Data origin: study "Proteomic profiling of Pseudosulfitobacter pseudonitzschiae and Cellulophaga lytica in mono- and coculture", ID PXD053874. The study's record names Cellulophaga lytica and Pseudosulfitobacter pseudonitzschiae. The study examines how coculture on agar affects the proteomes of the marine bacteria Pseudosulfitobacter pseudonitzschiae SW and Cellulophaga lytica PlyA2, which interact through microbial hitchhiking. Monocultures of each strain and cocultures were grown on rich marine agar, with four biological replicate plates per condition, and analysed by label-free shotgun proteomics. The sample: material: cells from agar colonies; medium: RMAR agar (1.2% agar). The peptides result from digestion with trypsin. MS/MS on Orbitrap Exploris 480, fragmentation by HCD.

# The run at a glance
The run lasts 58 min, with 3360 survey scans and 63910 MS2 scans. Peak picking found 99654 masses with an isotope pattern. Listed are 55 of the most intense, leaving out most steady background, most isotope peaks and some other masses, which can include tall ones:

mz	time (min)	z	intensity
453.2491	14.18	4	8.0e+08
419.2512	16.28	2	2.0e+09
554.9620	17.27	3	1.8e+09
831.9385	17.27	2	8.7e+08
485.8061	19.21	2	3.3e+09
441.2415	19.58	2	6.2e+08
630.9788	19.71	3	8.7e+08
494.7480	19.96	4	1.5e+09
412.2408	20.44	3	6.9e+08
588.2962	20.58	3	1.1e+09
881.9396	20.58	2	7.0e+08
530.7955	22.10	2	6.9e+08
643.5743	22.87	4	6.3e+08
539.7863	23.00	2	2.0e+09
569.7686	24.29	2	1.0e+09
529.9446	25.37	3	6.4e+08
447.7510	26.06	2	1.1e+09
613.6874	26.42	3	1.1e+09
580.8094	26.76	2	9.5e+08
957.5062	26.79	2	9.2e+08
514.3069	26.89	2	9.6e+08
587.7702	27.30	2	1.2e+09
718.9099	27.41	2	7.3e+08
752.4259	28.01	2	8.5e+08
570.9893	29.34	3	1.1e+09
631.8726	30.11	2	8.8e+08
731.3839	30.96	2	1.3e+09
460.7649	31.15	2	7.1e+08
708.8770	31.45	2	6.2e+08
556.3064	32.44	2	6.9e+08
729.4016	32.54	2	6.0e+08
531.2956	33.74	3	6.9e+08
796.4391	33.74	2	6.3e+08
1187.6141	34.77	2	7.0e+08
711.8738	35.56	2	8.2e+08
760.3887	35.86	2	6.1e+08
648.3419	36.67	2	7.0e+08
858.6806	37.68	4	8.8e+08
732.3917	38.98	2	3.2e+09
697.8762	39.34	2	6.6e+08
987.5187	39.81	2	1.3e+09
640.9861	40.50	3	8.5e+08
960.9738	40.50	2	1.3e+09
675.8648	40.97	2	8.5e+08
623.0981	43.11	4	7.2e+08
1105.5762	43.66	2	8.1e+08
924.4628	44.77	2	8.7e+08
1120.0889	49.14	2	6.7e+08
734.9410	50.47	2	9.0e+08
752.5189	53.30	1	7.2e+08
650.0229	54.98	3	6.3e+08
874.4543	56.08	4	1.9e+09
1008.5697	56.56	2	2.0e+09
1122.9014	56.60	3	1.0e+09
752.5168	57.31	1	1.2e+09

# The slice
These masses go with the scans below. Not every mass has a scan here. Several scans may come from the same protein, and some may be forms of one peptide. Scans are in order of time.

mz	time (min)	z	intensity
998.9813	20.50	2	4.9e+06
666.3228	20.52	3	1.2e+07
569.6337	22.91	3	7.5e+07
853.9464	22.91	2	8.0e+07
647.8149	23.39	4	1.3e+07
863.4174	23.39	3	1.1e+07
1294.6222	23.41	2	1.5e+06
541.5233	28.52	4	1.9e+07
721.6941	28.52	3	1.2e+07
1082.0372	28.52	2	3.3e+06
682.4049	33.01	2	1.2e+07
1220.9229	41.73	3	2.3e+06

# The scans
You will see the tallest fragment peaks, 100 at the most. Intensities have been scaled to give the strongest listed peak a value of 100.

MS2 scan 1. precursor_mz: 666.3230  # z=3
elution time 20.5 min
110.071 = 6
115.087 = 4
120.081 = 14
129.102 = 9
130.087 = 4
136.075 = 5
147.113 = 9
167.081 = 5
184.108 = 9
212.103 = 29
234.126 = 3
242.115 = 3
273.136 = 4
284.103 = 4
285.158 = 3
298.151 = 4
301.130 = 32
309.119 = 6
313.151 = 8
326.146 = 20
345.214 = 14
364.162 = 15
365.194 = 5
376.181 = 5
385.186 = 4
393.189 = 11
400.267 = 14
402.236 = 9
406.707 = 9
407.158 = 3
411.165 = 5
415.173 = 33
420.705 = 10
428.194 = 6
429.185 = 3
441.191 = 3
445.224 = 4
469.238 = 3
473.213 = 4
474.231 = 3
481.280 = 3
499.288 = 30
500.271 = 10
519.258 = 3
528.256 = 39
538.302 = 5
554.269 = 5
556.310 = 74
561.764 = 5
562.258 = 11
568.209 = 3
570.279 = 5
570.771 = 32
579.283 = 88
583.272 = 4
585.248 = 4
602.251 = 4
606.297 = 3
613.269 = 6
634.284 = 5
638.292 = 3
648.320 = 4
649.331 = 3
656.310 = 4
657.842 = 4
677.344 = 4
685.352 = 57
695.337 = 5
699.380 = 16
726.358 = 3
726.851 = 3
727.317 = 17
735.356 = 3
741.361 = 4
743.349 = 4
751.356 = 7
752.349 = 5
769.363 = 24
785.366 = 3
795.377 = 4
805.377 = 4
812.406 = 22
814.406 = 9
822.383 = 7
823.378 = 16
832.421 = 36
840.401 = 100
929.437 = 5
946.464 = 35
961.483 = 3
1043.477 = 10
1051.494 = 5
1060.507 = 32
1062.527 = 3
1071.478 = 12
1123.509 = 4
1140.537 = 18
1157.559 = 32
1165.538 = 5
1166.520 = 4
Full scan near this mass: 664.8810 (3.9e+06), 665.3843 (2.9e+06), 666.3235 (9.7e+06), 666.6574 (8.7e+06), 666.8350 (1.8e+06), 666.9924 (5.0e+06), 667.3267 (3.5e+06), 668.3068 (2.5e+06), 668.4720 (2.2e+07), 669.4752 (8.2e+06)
What each peak is:
- 147.113: y1 +K
- 345.214: y3 +PT
- 402.236: y4 +G
- 499.288: y5 +P
- 556.310: y6 +G
- 685.352: y7 +E
- 832.421: y8 +F
- 946.464: y9 +N
- 1060.507: y10 +N
- 1157.559: y11 +P
- 579.283: y11^2
- 735.356: y15^2
- 301.130: b2 +YH
- 415.173: b3 +N
- 528.256: b4 +L
- 769.363: b7 +PSG
- 385.186: b7^2
- 840.401: b8 +A
- 420.705: b8^2
- 1051.494: b10 +PN
- 1165.538: b11 +N
- 583.272: b11^2
- 129.102: y1-18
- 130.087: y1-17
- 481.280: y5-18
- 538.302: y6-18
- 814.406: y8-18
- 929.437: y9-17
- 1043.477: y10-17
- 1140.537: y11-17
- 570.279: y11-18^2
- 570.771: y11-17^2
- 751.356: b7-18
- 376.181: b7-18^2
- 822.383: b8-18
- 823.378: b8-17
- 273.136: a2
- 812.406: a8
- 184.108: PN-28 internal
- 212.103: PN internal
- 242.115: PSG internal
- 313.151: PSGA internal
- 326.146: PNN internal
- 365.194: HNL internal
- 473.213: PNNF internal
- 110.071: H immonium
- 120.081: F immonium
- 136.075: Y immonium
First choice: YHNLPSGAPNNFEGPGPTK
Assignment confidence: very strong
Protein: Beta-agarase (Celly_2860, F0RBM7)
Likely co-fragmented peptide: SGINFDPSDPRK (2+), giving y3 400.267, b5 519.258, b6 634.284, y6 699.380

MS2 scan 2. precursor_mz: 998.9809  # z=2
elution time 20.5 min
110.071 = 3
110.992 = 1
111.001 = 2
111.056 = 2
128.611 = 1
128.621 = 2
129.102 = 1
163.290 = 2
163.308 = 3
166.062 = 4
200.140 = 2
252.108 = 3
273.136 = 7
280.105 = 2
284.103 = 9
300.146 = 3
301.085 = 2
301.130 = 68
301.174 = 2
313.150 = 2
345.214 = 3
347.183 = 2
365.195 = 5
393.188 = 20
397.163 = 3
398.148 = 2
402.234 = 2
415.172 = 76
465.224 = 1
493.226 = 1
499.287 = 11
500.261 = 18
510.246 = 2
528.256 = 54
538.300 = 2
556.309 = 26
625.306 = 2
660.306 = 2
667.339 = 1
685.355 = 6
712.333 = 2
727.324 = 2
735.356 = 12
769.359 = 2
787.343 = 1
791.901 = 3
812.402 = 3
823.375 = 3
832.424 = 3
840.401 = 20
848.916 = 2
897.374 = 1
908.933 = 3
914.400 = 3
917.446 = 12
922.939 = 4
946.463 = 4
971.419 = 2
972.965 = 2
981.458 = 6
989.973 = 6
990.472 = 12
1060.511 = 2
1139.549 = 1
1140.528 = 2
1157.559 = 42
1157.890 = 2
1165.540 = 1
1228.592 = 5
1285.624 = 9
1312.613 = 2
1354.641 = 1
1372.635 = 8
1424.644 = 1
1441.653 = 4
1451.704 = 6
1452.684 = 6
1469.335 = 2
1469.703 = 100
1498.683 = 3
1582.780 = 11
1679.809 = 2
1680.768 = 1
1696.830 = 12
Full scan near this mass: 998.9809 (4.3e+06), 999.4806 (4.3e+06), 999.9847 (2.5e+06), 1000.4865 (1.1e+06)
Same neutral mass as scan 1, at another charge and at about the same time. Shared peaks include that scan's y5, y6, y7, y8, y9, y10, y11 and y15^2.
What each peak is:
- 345.214: y3 +PTK
- 402.234: y4 +G
- 499.287: y5 +P
- 556.309: y6 +G
- 685.355: y7 +E
- 832.424: y8 +F
- 946.463: y9 +N
- 1060.511: y10 +N
- 1157.559: y11 +P
- 1228.592: y12 +A
- 1285.624: y13 +G
- 1372.635: y14 +S
- 1469.703: y15 +P
- 735.356: y15^2
- 1582.780: y16 +L
- 791.901: y16^2
- 1696.830: y17 +N
- 848.916: y17^2
- 917.446: y18^2 +H
- 301.130: b2 +YH
- 415.172: b3 +N
- 528.256: b4 +L
- 625.306: b5 +P
- 712.333: b6 +S
- 769.359: b7 +G
- 840.401: b8 +A
- 1165.540: b11 +PNN
- 1312.613: b12 +F
- 1441.653: b13 +E
- 1498.683: b14 +G
- 129.102: y1-18
- 538.300: y6-18
- 667.339: y7-18
- 465.224: y9-17^2
- 1139.549: y11-18
- 1140.528: y11-17
- 1354.641: y14-18
- 1451.704: y15-18
- 1452.684: y15-17
- 1679.809: y17-17
- 908.933: y18-17^2
- 397.163: b3-18
- 398.148: b3-17
- 510.246: b4-18
- 823.375: b8-17
- 1424.644: b13-17
- 273.136: a2
- 500.261: a4
- 812.402: a8
- 989.973: p-18^2
- 990.472: p-17^2
- 252.108: HN internal
- 313.150: PSGA internal
- 365.195: HNL internal
- 110.071: H immonium
First choice: YHNLPSGAPNNFEGPGPTK
Assignment confidence: very strong
Protein: Beta-agarase (Celly_2860, F0RBM7)

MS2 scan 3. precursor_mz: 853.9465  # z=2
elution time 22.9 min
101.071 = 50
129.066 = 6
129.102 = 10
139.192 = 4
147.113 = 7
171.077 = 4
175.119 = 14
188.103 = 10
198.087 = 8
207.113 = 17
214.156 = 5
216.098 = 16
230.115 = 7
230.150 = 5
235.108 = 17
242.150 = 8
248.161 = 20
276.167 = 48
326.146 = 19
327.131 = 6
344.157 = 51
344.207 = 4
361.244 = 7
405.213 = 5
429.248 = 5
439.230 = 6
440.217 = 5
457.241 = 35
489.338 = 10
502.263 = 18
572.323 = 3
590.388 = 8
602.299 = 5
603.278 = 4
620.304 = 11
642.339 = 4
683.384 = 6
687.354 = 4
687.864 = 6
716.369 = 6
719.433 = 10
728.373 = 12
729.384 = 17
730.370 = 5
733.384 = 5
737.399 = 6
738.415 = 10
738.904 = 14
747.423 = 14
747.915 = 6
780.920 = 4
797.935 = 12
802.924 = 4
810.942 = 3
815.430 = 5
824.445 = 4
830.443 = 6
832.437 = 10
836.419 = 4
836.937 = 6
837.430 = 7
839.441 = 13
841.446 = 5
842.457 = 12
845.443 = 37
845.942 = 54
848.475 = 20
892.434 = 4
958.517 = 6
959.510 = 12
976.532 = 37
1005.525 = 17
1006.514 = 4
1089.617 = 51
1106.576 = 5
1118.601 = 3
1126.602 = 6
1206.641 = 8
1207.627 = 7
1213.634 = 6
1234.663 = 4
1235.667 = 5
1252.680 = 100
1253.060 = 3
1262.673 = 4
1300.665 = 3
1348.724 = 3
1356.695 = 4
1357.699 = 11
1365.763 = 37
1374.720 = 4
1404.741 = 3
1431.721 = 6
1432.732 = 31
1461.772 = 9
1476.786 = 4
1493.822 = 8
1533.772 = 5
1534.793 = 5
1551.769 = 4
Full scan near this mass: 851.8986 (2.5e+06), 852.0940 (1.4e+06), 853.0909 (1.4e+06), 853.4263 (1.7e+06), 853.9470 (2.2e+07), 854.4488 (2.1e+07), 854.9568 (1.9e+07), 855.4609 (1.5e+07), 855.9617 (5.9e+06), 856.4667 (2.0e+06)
What each peak is:
- 175.119: y1 +R
- 276.167: y2 +T
- 405.213: y3 +E
- 502.263: y4 +P
- 687.354: y13^2
- 235.108: b2 +SF
- 1431.721: b14
- 716.369: b14^2
- 728.373: y6-17
- 841.446: y7-17
- 1356.695: y13-17
- 207.113: a2
First choice: SFVGSSGNLISRPETR
Assignment confidence: strong
Protein: Beta-agarase (Celly_2860, F0RBM7)

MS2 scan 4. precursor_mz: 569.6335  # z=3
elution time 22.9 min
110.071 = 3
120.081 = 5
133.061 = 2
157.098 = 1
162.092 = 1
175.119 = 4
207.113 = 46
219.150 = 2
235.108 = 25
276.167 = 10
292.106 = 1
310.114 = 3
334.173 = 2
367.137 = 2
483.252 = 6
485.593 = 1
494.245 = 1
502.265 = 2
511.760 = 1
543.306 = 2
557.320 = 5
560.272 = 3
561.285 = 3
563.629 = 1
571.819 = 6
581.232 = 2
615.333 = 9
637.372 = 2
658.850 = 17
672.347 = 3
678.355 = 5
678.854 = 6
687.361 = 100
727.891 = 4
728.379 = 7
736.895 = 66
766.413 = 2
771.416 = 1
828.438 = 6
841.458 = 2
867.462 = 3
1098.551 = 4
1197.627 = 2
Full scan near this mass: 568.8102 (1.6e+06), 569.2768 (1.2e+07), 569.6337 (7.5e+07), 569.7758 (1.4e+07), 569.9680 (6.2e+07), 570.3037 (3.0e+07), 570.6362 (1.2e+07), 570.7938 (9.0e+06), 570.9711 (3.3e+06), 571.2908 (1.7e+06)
Same neutral mass as scan 3, in a different charge state and at about the same time. Shared peaks include scan 3's b2, y1, y2, y4 and y13^2.
What each peak is:
- 175.119: y1 +R
- 276.167: y2 +T
- 502.265: y4 +PE
- 543.306: y9^2
- 571.819: y10^2 +G
- 615.333: y11^2 +S
- 658.850: y12^2 +S
- 687.361: y13^2 +G
- 736.895: y14^2 +V
- 235.108: b2 +SF
- 334.173: b3 +V
- 841.458: y7-17
- 678.355: y13-18^2
- 678.854: y13-17^2
- 727.891: y14-18^2
- 207.113: a2
- 563.629: p-18^3
- 157.098: VG internal
- 120.081: F immonium
First choice: SFVGSSGNLISRPETR
Assignment confidence: very strong
Protein: Beta-agarase (Celly_2860, F0RBM7)

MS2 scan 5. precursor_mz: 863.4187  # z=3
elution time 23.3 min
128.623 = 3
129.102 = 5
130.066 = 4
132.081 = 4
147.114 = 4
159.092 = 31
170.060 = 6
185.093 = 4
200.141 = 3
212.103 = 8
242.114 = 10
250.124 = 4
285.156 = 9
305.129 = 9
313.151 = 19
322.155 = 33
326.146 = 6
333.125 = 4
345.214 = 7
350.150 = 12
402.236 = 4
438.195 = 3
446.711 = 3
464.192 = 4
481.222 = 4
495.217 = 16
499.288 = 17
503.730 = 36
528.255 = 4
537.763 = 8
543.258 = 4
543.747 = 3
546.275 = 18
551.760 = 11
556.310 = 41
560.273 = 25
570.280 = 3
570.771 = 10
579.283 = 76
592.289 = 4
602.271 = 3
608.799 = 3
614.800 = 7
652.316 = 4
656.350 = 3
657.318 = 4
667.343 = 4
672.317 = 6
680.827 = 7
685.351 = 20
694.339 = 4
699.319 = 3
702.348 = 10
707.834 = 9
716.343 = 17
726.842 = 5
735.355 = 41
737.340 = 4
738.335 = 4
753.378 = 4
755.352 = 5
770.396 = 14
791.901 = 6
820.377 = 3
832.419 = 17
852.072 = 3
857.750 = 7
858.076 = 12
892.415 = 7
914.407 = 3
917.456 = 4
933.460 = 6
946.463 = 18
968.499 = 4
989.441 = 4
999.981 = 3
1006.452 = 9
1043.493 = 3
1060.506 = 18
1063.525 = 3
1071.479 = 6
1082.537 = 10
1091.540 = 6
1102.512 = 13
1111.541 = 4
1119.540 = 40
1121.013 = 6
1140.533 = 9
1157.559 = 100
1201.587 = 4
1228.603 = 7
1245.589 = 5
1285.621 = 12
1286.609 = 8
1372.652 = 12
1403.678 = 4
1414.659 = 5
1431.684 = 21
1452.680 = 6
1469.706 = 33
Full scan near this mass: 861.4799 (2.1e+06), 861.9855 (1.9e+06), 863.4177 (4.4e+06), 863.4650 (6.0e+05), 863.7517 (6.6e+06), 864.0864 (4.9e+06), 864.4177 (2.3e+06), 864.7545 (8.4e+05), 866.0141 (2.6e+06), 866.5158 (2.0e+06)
Against scan 2, the neutral mass is about 591.29 Da heavier. Shared peaks include that scan's y11, y12, y13, y14, y15, y15^2, y16^2 and y18^2. Shifted by that mass: that scan's b2 to 892.415 (b6 here), b3 to 1006.452 (b7 here), b4 to 1119.540 (b8 here), b8 to 1431.684 (b12 here).
What each peak is:
- 147.114: y1 +K
- 345.214: y3 +PT
- 402.236: y4 +G
- 499.288: y5 +P
- 556.310: y6 +G
- 685.351: y7 +E
- 832.419: y8 +F
- 946.463: y9 +N
- 1060.506: y10 +N
- 1157.559: y11 +P
- 579.283: y11^2
- 1228.603: y12 +A
- 614.800: y12^2
- 1285.621: y13 +G
- 1372.652: y14 +S
- 1469.706: y15 +P
- 735.355: y15^2
- 791.901: y16^2 +L
- 917.456: y18^2 +HN
- 1201.587: y22^2
- 350.150: b2 +WY
- 464.192: b3 +N
- 592.289: b4 +K
- 755.352: b5 +Y
- 892.415: b6 +H
- 446.711: b6^2
- 1006.452: b7 +N
- 503.730: b7^2
- 1119.540: b8 +L
- 560.273: b8^2
- 608.799: b9^2 +P
- 652.316: b10^2 +S
- 680.827: b11^2 +G
- 1431.684: b12 +A
- 716.343: b12^2
- 129.102: y1-18
- 667.343: y7-18
- 1140.533: y11-17
- 570.280: y11-18^2
- 570.771: y11-17^2
- 1452.680: y15-17
- 726.842: y15-17^2
- 1111.541: y21-17^2
- 737.340: b5-18
- 438.195: b6-17^2
- 495.217: b7-17^2
- 1102.512: b8-17
- 551.760: b8-17^2
- 1286.609: b10-17
- 672.317: b11-17^2
- 1414.659: b12-17
- 707.834: b12-17^2
- 322.155: a2
- 1091.540: a8
- 185.093: PS internal
- 212.103: PN internal
- 242.114: PSG internal
- 313.151: PSGA internal
- 326.146: PNN internal
- 528.255: YHNL internal
- 159.092: W immonium
First choice: WYNKYHNLPSGAPNNFEGPGPTK
Assignment confidence: very strong
Protein: Beta-agarase (Celly_2860, F0RBM7)

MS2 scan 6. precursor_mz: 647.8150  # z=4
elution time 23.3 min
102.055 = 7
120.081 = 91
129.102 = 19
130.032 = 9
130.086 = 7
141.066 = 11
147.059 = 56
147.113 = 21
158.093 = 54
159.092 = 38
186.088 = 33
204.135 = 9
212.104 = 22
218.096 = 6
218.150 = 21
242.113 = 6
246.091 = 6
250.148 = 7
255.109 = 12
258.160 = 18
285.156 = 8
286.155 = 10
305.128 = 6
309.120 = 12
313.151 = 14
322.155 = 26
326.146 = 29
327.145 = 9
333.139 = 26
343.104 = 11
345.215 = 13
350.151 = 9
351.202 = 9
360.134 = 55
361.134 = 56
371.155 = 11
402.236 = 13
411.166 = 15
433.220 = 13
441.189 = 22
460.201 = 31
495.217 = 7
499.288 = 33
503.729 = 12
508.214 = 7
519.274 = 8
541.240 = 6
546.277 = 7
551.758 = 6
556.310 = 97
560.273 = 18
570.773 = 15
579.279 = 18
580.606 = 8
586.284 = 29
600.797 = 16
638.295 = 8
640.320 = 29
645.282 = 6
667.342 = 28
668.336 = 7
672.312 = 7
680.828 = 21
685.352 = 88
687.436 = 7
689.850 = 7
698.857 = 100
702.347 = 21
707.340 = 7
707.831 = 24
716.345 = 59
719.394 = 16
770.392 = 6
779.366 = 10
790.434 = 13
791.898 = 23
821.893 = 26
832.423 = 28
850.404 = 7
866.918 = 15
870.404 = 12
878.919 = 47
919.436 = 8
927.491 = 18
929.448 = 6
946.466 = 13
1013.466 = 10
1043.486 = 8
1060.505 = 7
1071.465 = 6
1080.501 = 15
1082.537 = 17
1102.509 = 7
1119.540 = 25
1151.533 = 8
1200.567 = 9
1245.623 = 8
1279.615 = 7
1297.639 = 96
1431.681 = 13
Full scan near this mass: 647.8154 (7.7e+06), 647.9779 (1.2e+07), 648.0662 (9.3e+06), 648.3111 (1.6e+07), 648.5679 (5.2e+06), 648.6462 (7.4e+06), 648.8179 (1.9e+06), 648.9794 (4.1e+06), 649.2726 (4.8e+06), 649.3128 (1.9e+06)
Same neutral mass as scan 5, in a different charge state and at about the same time. The peaks in common include scan 5's y5, y6, y7, y8, y9, y10, y11^2 and y16^2.
What each peak is:
- 147.113: y1 +K
- 345.215: y3 +PT
- 402.236: y4 +G
- 499.288: y5 +P
- 250.148: y5^2
- 556.310: y6 +G
- 685.352: y7 +E
- 832.423: y8 +F
- 946.466: y9 +N
- 1060.505: y10 +N
- 579.279: y11^2 +P
- 791.898: y16^2
- 350.151: b2 +WY
- 503.729: b7^2
- 1119.540: b8 +L
- 560.273: b8^2
- 680.828: b11^2 +PSG
- 1431.681: b12 +A
- 716.345: b12^2
- 821.893: b14^2 +PN
- 878.919: b15^2 +N
- 586.284: b15^3
- 129.102: y1-18
- 130.086: y1-17
- 667.342: y7-18
- 1043.486: y10-17
- 570.773: y11-17^2
- 495.217: b7-17^2
- 1102.509: b8-17
- 551.758: b8-17^2
- 672.312: b11-17^2
- 707.340: b12-18^2
- 707.831: b12-17^2
- 870.404: b15-17^2
- 322.155: a2
- 212.104: PN internal
- 242.113: PSG internal
- 313.151: PSGA internal
- 326.146: PNN internal
- 102.055: E immonium
- 120.081: F immonium
- 159.092: W immonium
First choice: WYNKYHNLPSGAPNNFEGPGPTK
Assignment confidence: very strong
Protein: Beta-agarase (Celly_2860, F0RBM7)

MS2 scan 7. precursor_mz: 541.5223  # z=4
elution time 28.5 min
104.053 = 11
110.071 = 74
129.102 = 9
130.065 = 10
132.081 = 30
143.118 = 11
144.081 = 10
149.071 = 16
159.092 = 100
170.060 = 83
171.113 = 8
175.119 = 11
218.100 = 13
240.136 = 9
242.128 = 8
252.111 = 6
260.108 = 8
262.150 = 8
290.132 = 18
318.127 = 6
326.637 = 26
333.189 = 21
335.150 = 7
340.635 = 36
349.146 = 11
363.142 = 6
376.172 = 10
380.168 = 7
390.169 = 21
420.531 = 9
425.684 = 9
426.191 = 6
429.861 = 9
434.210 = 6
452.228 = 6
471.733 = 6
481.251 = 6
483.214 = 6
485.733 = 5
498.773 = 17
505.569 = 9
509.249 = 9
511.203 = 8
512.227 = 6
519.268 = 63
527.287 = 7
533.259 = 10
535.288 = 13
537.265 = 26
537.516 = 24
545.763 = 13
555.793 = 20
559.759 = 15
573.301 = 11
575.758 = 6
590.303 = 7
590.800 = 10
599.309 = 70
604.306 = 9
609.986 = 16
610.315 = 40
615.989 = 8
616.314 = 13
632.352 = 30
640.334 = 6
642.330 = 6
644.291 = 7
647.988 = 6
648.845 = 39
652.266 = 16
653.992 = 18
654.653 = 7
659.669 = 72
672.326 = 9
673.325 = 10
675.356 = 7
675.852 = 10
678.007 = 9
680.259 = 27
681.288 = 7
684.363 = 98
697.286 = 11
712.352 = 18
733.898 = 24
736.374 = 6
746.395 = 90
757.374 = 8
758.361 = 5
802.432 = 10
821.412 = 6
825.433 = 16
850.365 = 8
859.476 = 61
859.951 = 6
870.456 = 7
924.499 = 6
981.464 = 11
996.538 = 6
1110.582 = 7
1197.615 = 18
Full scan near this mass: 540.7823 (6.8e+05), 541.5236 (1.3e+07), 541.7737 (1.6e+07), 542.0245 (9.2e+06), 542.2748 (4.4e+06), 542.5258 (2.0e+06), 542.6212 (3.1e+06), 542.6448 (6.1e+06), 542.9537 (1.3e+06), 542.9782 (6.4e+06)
What each peak is:
- 175.119: y1 +R
- 262.150: y2 +S
- 333.189: y3 +A
- 519.268: y4 +W
- 632.352: y5 +I
- 746.395: y6 +N
- 859.476: y7 +L
- 996.538: y8 +H
- 498.773: y8^2
- 527.287: y9^2 +G
- 1110.582: y10 +G
- 555.793: y10^2
- 1197.615: y11 +S
- 599.309: y11^2
- 648.845: y12^2 +V
- 684.363: y13^2 +A
- 733.898: y14^2 +V
- 802.432: y15^2 +H
- 535.288: y15^3
- 573.301: y16^3 +N
- 615.989: y17^3 +Q
- 659.669: y18^3 +M
- 318.127: b2 +WM
- 697.286: b5 +QNH
- 349.146: b5^2
- 590.303: y11-18^2
- 590.800: y11-17^2
- 640.334: y12-17^2
- 675.356: y13-18^2
- 675.852: y13-17^2
- 680.259: b5-17
- 340.635: b5-17^2
- 390.169: b6-17^2
- 850.365: b7-17
- 425.684: b7-17^2
- 575.758: b11-17^2
- 644.291: b12-17^2
- 290.132: a2
- 537.265: p-17^4
- 143.118: VA-28 internal
- 171.113: VA internal
- 252.111: NH internal
- 260.108: MQ internal
- 380.168: QNH internal
- 104.053: M immonium
- 110.071: H immonium
- 159.092: W immonium
- 537.516: p-17^4 13C
First choice: WMQNHVAVSGGHLNIWASR
Assignment confidence: very strong
Protein: Beta-agarase (Celly_2860, F0RBM7)

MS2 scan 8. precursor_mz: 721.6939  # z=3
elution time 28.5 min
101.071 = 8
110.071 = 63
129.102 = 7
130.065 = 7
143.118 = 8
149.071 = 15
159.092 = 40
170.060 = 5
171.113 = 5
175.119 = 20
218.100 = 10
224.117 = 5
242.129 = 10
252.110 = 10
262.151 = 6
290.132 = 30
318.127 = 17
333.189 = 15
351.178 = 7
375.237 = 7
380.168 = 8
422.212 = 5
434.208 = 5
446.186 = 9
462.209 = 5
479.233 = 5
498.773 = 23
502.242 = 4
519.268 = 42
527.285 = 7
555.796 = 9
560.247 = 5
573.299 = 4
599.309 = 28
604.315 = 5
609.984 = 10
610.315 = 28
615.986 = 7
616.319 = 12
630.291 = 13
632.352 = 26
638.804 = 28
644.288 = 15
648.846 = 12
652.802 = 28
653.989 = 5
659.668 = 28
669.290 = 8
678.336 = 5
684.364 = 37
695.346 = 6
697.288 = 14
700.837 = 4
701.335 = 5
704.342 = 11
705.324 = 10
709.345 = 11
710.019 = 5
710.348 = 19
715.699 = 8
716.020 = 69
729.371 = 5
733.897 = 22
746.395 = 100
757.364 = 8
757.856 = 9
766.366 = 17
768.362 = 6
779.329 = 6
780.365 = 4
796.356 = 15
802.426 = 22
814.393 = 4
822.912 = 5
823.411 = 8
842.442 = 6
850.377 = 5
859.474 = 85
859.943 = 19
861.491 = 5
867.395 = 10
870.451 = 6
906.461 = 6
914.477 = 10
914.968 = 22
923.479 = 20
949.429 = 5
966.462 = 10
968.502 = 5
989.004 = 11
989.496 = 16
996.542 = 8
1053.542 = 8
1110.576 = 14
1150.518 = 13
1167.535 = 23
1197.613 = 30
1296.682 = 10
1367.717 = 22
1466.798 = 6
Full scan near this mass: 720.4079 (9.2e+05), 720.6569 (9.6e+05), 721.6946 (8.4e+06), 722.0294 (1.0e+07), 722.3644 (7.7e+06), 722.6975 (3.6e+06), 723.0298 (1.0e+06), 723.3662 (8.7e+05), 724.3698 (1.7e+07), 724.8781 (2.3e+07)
Same neutral mass as scan 7, in a different charge state and at about the same time. Recurring here: scan 7's y11^2, y12^2, y13^2, y14^2, y15^2, y16^3, y17^3 and y18^3.
What each peak is:
- 175.119: y1 +R
- 262.151: y2 +S
- 333.189: y3 +A
- 519.268: y4 +W
- 632.352: y5 +I
- 746.395: y6 +N
- 859.474: y7 +L
- 996.542: y8 +H
- 498.773: y8^2
- 527.285: y9^2 +G
- 1110.576: y10 +G
- 555.796: y10^2
- 1197.613: y11 +S
- 599.309: y11^2
- 1296.682: y12 +V
- 648.846: y12^2
- 1367.717: y13 +A
- 684.364: y13^2
- 1466.798: y14 +V
- 733.897: y14^2
- 802.426: y15^2 +H
- 573.299: y16^3 +N
- 923.479: y17^2 +Q
- 615.986: y17^3
- 989.004: y18^2 +M
- 659.668: y18^3
- 318.127: b2 +WM
- 446.186: b3 +Q
- 697.288: b5 +NH
- 796.356: b6 +V
- 867.395: b7 +A
- 966.462: b8 +V
- 1167.535: b11 +SGG
- 652.802: b12^2 +H
- 709.345: b13^2 +L
- 766.366: b14^2 +N
- 822.912: b15^2 +I
- 502.242: y4-17
- 729.371: y6-17
- 914.477: y17-18^2
- 914.968: y17-17^2
- 779.329: b6-17
- 949.429: b8-17
- 1150.518: b11-17
- 644.288: b12-17^2
- 700.837: b13-17^2
- 757.364: b14-18^2
- 757.856: b14-17^2
- 814.393: b15-17^2
- 290.132: a2
- 669.290: a5
- 768.362: a6
- 716.020: p-17^3
- 143.118: VA-28 internal
- 171.113: VA internal
- 224.117: NH-28 internal
- 252.110: NH internal
- 351.178: NHV internal
- 380.168: QNH internal
- 422.212: NHVA internal
- 479.233: QNHV internal
- 101.071: Q immonium
- 110.071: H immonium
- 159.092: W immonium
- 616.319: y17^3 13C
- 701.335: b13-17^2 13C
- 823.411: b15^2 13C
First choice: WMQNHVAVSGGHLNIWASR
Assignment confidence: very strong
Protein: Beta-agarase (Celly_2860, F0RBM7)

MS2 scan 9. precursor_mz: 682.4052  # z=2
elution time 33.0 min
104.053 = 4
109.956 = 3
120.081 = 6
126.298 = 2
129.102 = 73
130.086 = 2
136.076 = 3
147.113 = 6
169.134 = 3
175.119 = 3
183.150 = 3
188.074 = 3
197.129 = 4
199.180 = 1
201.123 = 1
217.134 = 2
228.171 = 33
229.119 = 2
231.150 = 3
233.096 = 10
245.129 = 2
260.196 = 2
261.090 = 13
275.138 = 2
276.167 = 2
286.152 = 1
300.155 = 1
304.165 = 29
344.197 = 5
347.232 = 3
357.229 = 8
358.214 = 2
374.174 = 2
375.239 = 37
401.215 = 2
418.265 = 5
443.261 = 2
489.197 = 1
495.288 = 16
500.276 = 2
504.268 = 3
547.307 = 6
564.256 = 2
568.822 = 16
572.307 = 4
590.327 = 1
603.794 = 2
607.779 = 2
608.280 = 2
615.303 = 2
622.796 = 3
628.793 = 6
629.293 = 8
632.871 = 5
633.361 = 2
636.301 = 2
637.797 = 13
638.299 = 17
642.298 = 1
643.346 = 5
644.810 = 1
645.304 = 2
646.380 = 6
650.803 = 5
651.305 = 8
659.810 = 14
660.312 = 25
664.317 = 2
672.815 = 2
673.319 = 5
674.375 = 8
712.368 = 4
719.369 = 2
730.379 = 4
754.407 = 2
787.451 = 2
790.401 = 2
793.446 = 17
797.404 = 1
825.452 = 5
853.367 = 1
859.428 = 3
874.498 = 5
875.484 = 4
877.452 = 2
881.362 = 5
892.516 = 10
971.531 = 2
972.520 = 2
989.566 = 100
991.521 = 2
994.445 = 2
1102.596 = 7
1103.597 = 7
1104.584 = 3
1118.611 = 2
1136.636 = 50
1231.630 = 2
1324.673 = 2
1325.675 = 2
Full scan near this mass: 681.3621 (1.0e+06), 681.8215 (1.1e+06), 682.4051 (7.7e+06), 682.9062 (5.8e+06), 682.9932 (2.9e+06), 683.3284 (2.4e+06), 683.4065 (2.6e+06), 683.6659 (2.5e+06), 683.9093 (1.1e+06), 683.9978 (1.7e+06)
What each peak is:
- 147.113: y1 +K
- 260.196: y2 +I
- 347.232: y3 +S
- 418.265: y4 +A
- 547.307: y5 +E
- 646.380: y6 +V
- 793.446: y7 +F
- 892.516: y8 +V
- 989.566: y9 +P
- 495.288: y9^2
- 1136.636: y10 +F
- 568.822: y10^2
- 632.871: y11^2 +K
- 228.171: b2 +VK
- 375.239: b3 +F
- 129.102: y1-18
- 130.086: y1-17
- 874.498: y8-18
- 875.484: y8-17
- 357.229: b3-18
- 358.214: b3-17
- 169.134: PV-28 internal
- 197.129: PV internal
- 201.123: SI internal
- 217.134: FP-28 internal
- 229.119: VE internal
- 245.129: FP internal
- 300.155: VEA internal
- 344.197: FPV internal
- 572.307: PVFVE internal
- 643.346: PVFVEA internal
- 120.081: F immonium
First choice: VKFPVFVEASIK
Assignment confidence: very strong
Protein: Beta-agarase (Celly_2860, F0RBM7)

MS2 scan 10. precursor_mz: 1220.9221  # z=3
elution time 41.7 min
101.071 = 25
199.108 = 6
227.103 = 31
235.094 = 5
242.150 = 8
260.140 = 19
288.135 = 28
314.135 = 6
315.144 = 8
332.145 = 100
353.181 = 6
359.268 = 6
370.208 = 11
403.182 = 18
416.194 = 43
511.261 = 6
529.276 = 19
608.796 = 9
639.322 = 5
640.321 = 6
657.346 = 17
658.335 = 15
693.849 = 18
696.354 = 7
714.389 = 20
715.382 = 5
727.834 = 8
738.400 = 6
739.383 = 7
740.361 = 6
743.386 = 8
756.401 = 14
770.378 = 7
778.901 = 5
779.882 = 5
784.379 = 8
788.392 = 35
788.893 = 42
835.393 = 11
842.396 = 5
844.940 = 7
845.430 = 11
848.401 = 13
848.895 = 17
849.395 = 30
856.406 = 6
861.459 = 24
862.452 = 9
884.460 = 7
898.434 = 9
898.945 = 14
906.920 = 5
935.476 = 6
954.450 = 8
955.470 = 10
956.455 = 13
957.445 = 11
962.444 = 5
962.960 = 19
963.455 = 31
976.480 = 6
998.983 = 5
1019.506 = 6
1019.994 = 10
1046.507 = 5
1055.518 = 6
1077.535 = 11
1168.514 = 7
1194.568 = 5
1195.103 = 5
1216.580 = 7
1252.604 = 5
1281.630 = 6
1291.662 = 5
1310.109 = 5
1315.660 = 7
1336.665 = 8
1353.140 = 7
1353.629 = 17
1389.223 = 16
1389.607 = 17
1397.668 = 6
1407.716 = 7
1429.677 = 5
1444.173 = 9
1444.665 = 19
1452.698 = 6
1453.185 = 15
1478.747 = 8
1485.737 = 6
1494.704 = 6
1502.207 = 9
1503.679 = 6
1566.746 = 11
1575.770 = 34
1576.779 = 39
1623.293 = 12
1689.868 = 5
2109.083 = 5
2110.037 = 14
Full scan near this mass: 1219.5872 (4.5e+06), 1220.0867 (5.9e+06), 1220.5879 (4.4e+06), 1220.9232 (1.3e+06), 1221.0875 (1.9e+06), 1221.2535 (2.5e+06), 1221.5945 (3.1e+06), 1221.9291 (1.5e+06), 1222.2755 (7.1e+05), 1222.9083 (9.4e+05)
What each peak is:
- 714.389: y7
- 861.459: y8 +F
- 976.480: y9 +D
- 1077.535: y10 +T
- 740.361: y14^2
- 1576.779: y15 +P
- 788.893: y15^2
- 1689.868: y16 +L
- 845.430: y16^2
- 1195.103: y21^2
- 1252.604: y22^2 +D
- 1310.109: y23^2 +D
- 1353.629: y24^2 +S
- 1453.185: y26^2 +QA
- 1566.746: y28^2 +QV
- 1623.293: y29^2 +L
- 288.135: b2 +TW
- 416.194: b3 +Q
- 529.276: b4 +L
- 657.346: b5 +Q
- 756.401: b6 +V
- 884.460: b7 +Q
- 779.882: y15-18^2
- 2110.037: y19-18
- 1055.518: y19-18^2
- 1444.173: y26-18^2
- 1444.665: y26-17^2
- 511.261: b4-18
- 639.322: b5-18
- 640.321: b5-17
- 738.400: b6-18
- 739.383: b6-17
- 260.140: a2
- 370.208: QLQ internal
- 403.182: STN(deam)V internal
- 101.071: Q immonium
First choice: TWQLQVQASDDFNYQFLPSTN(deam)VTDFGPGNNKK
Assignment confidence: weak
Also possible: TWQLQVQASDDFNYQFLPSTNVTDFGPGNNKK as its M+1 isotope, very weak; TWQLQVQASDDFN(deam)YQFLPSTNVTDFGPGNNKK, very weak
The extra dalton could be deamidation or an isotope peak.
Protein: Beta-agarase (Celly_2860, F0RBM7)

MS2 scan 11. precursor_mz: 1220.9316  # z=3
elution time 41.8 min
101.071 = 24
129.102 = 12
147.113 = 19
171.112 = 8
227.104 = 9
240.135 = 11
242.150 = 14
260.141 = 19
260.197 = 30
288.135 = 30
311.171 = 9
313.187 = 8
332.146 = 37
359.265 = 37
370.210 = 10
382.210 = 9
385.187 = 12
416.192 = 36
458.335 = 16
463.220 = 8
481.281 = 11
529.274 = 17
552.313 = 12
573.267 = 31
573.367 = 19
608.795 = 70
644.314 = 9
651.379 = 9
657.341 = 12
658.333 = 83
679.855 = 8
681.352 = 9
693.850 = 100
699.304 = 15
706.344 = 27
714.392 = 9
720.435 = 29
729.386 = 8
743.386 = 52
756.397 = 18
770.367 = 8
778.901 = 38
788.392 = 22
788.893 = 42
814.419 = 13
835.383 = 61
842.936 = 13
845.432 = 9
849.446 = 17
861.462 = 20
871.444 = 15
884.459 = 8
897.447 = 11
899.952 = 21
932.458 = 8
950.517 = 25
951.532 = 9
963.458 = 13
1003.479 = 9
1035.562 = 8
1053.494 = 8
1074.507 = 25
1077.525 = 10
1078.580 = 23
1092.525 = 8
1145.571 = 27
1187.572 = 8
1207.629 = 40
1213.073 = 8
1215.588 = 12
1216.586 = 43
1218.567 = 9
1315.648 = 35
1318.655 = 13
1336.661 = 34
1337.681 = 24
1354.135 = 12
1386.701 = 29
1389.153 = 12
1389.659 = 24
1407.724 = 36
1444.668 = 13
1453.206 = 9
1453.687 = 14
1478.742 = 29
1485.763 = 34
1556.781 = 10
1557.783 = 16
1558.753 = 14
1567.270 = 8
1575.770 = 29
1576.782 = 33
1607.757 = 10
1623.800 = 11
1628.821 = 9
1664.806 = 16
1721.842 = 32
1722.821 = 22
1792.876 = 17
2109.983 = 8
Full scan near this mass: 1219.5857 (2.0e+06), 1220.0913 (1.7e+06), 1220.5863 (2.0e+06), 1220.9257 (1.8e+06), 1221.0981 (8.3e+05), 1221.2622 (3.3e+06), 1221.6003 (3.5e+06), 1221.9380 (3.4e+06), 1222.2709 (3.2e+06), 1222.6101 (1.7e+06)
What each peak is:
- 147.113: y1 +K
- 714.392: y7
- 861.462: y8 +F
- 1077.525: y10 +TD
- 1478.742: y14
- 1575.770: y15 +P
- 788.392: y15^2
- 288.135: b2 +TW
- 416.192: b3 +Q
- 529.274: b4 +L
- 657.341: b5 +Q
- 756.397: b6 +V
- 884.459: b7 +Q
- 129.102: y1-18
- 1557.783: y15-18
- 1558.753: y15-17
- 2109.983: y19-17
- 260.141: a2
- 101.071: Q immonium
- 788.893: y15^2 13C
- 1576.782: y15 13C
First choice: TWQLQVQASDDFNYQFLPSTNVTDFGPGNNKK as its M+1 isotope
Assignment confidence: weak
Also possible: TWQLQVQASDDFN(deam)YQFLPSTNVTDFGPGNNKK, very weak; TWQLQVQASDDFNYQ(deam)FLPSTNVTDFGPGNNKK, very weak
The extra dalton could be deamidation or an isotope peak.
Protein: Beta-agarase (Celly_2860, F0RBM7)

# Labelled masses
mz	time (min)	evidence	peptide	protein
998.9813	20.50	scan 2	YHNLPSGAPNNFEGPGPTK	Beta-agarase (F0RBM7)
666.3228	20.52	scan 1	YHNLPSGAPNNFEGPGPTK	Beta-agarase (F0RBM7)
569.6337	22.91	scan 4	SFVGSSGNLISRPETR	Beta-agarase (F0RBM7)
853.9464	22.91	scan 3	SFVGSSGNLISRPETR	Beta-agarase (F0RBM7)
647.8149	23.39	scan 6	WYNKYHNLPSGAPNNFEGPGPTK	Beta-agarase (F0RBM7)
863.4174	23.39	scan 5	WYNKYHNLPSGAPNNFEGPGPTK	Beta-agarase (F0RBM7)
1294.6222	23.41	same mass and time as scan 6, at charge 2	WYNKYHNLPSGAPNNFEGPGPTK	Beta-agarase (F0RBM7)
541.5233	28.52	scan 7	WMQNHVAVSGGHLNIWASR	Beta-agarase (F0RBM7)
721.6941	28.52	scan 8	WMQNHVAVSGGHLNIWASR	Beta-agarase (F0RBM7)
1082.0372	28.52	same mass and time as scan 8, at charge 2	WMQNHVAVSGGHLNIWASR	Beta-agarase (F0RBM7)
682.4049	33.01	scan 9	VKFPVFVEASIK	Beta-agarase (F0RBM7)
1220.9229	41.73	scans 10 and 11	TWQLQVQASDDFNYQFLPSTNVTDFGPGNNKK as its M+1 isotope (uncertain)	Beta-agarase (F0RBM7)

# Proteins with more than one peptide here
- Scans 1, 2, 3, 4, 5, 6, 7, 8, 9, 10 and 11: 6 peptides of Beta-agarase (Celly_2860, F0RBM7). These scans cover residues 38-111, 118-133 and 143-154 of its 475 residues.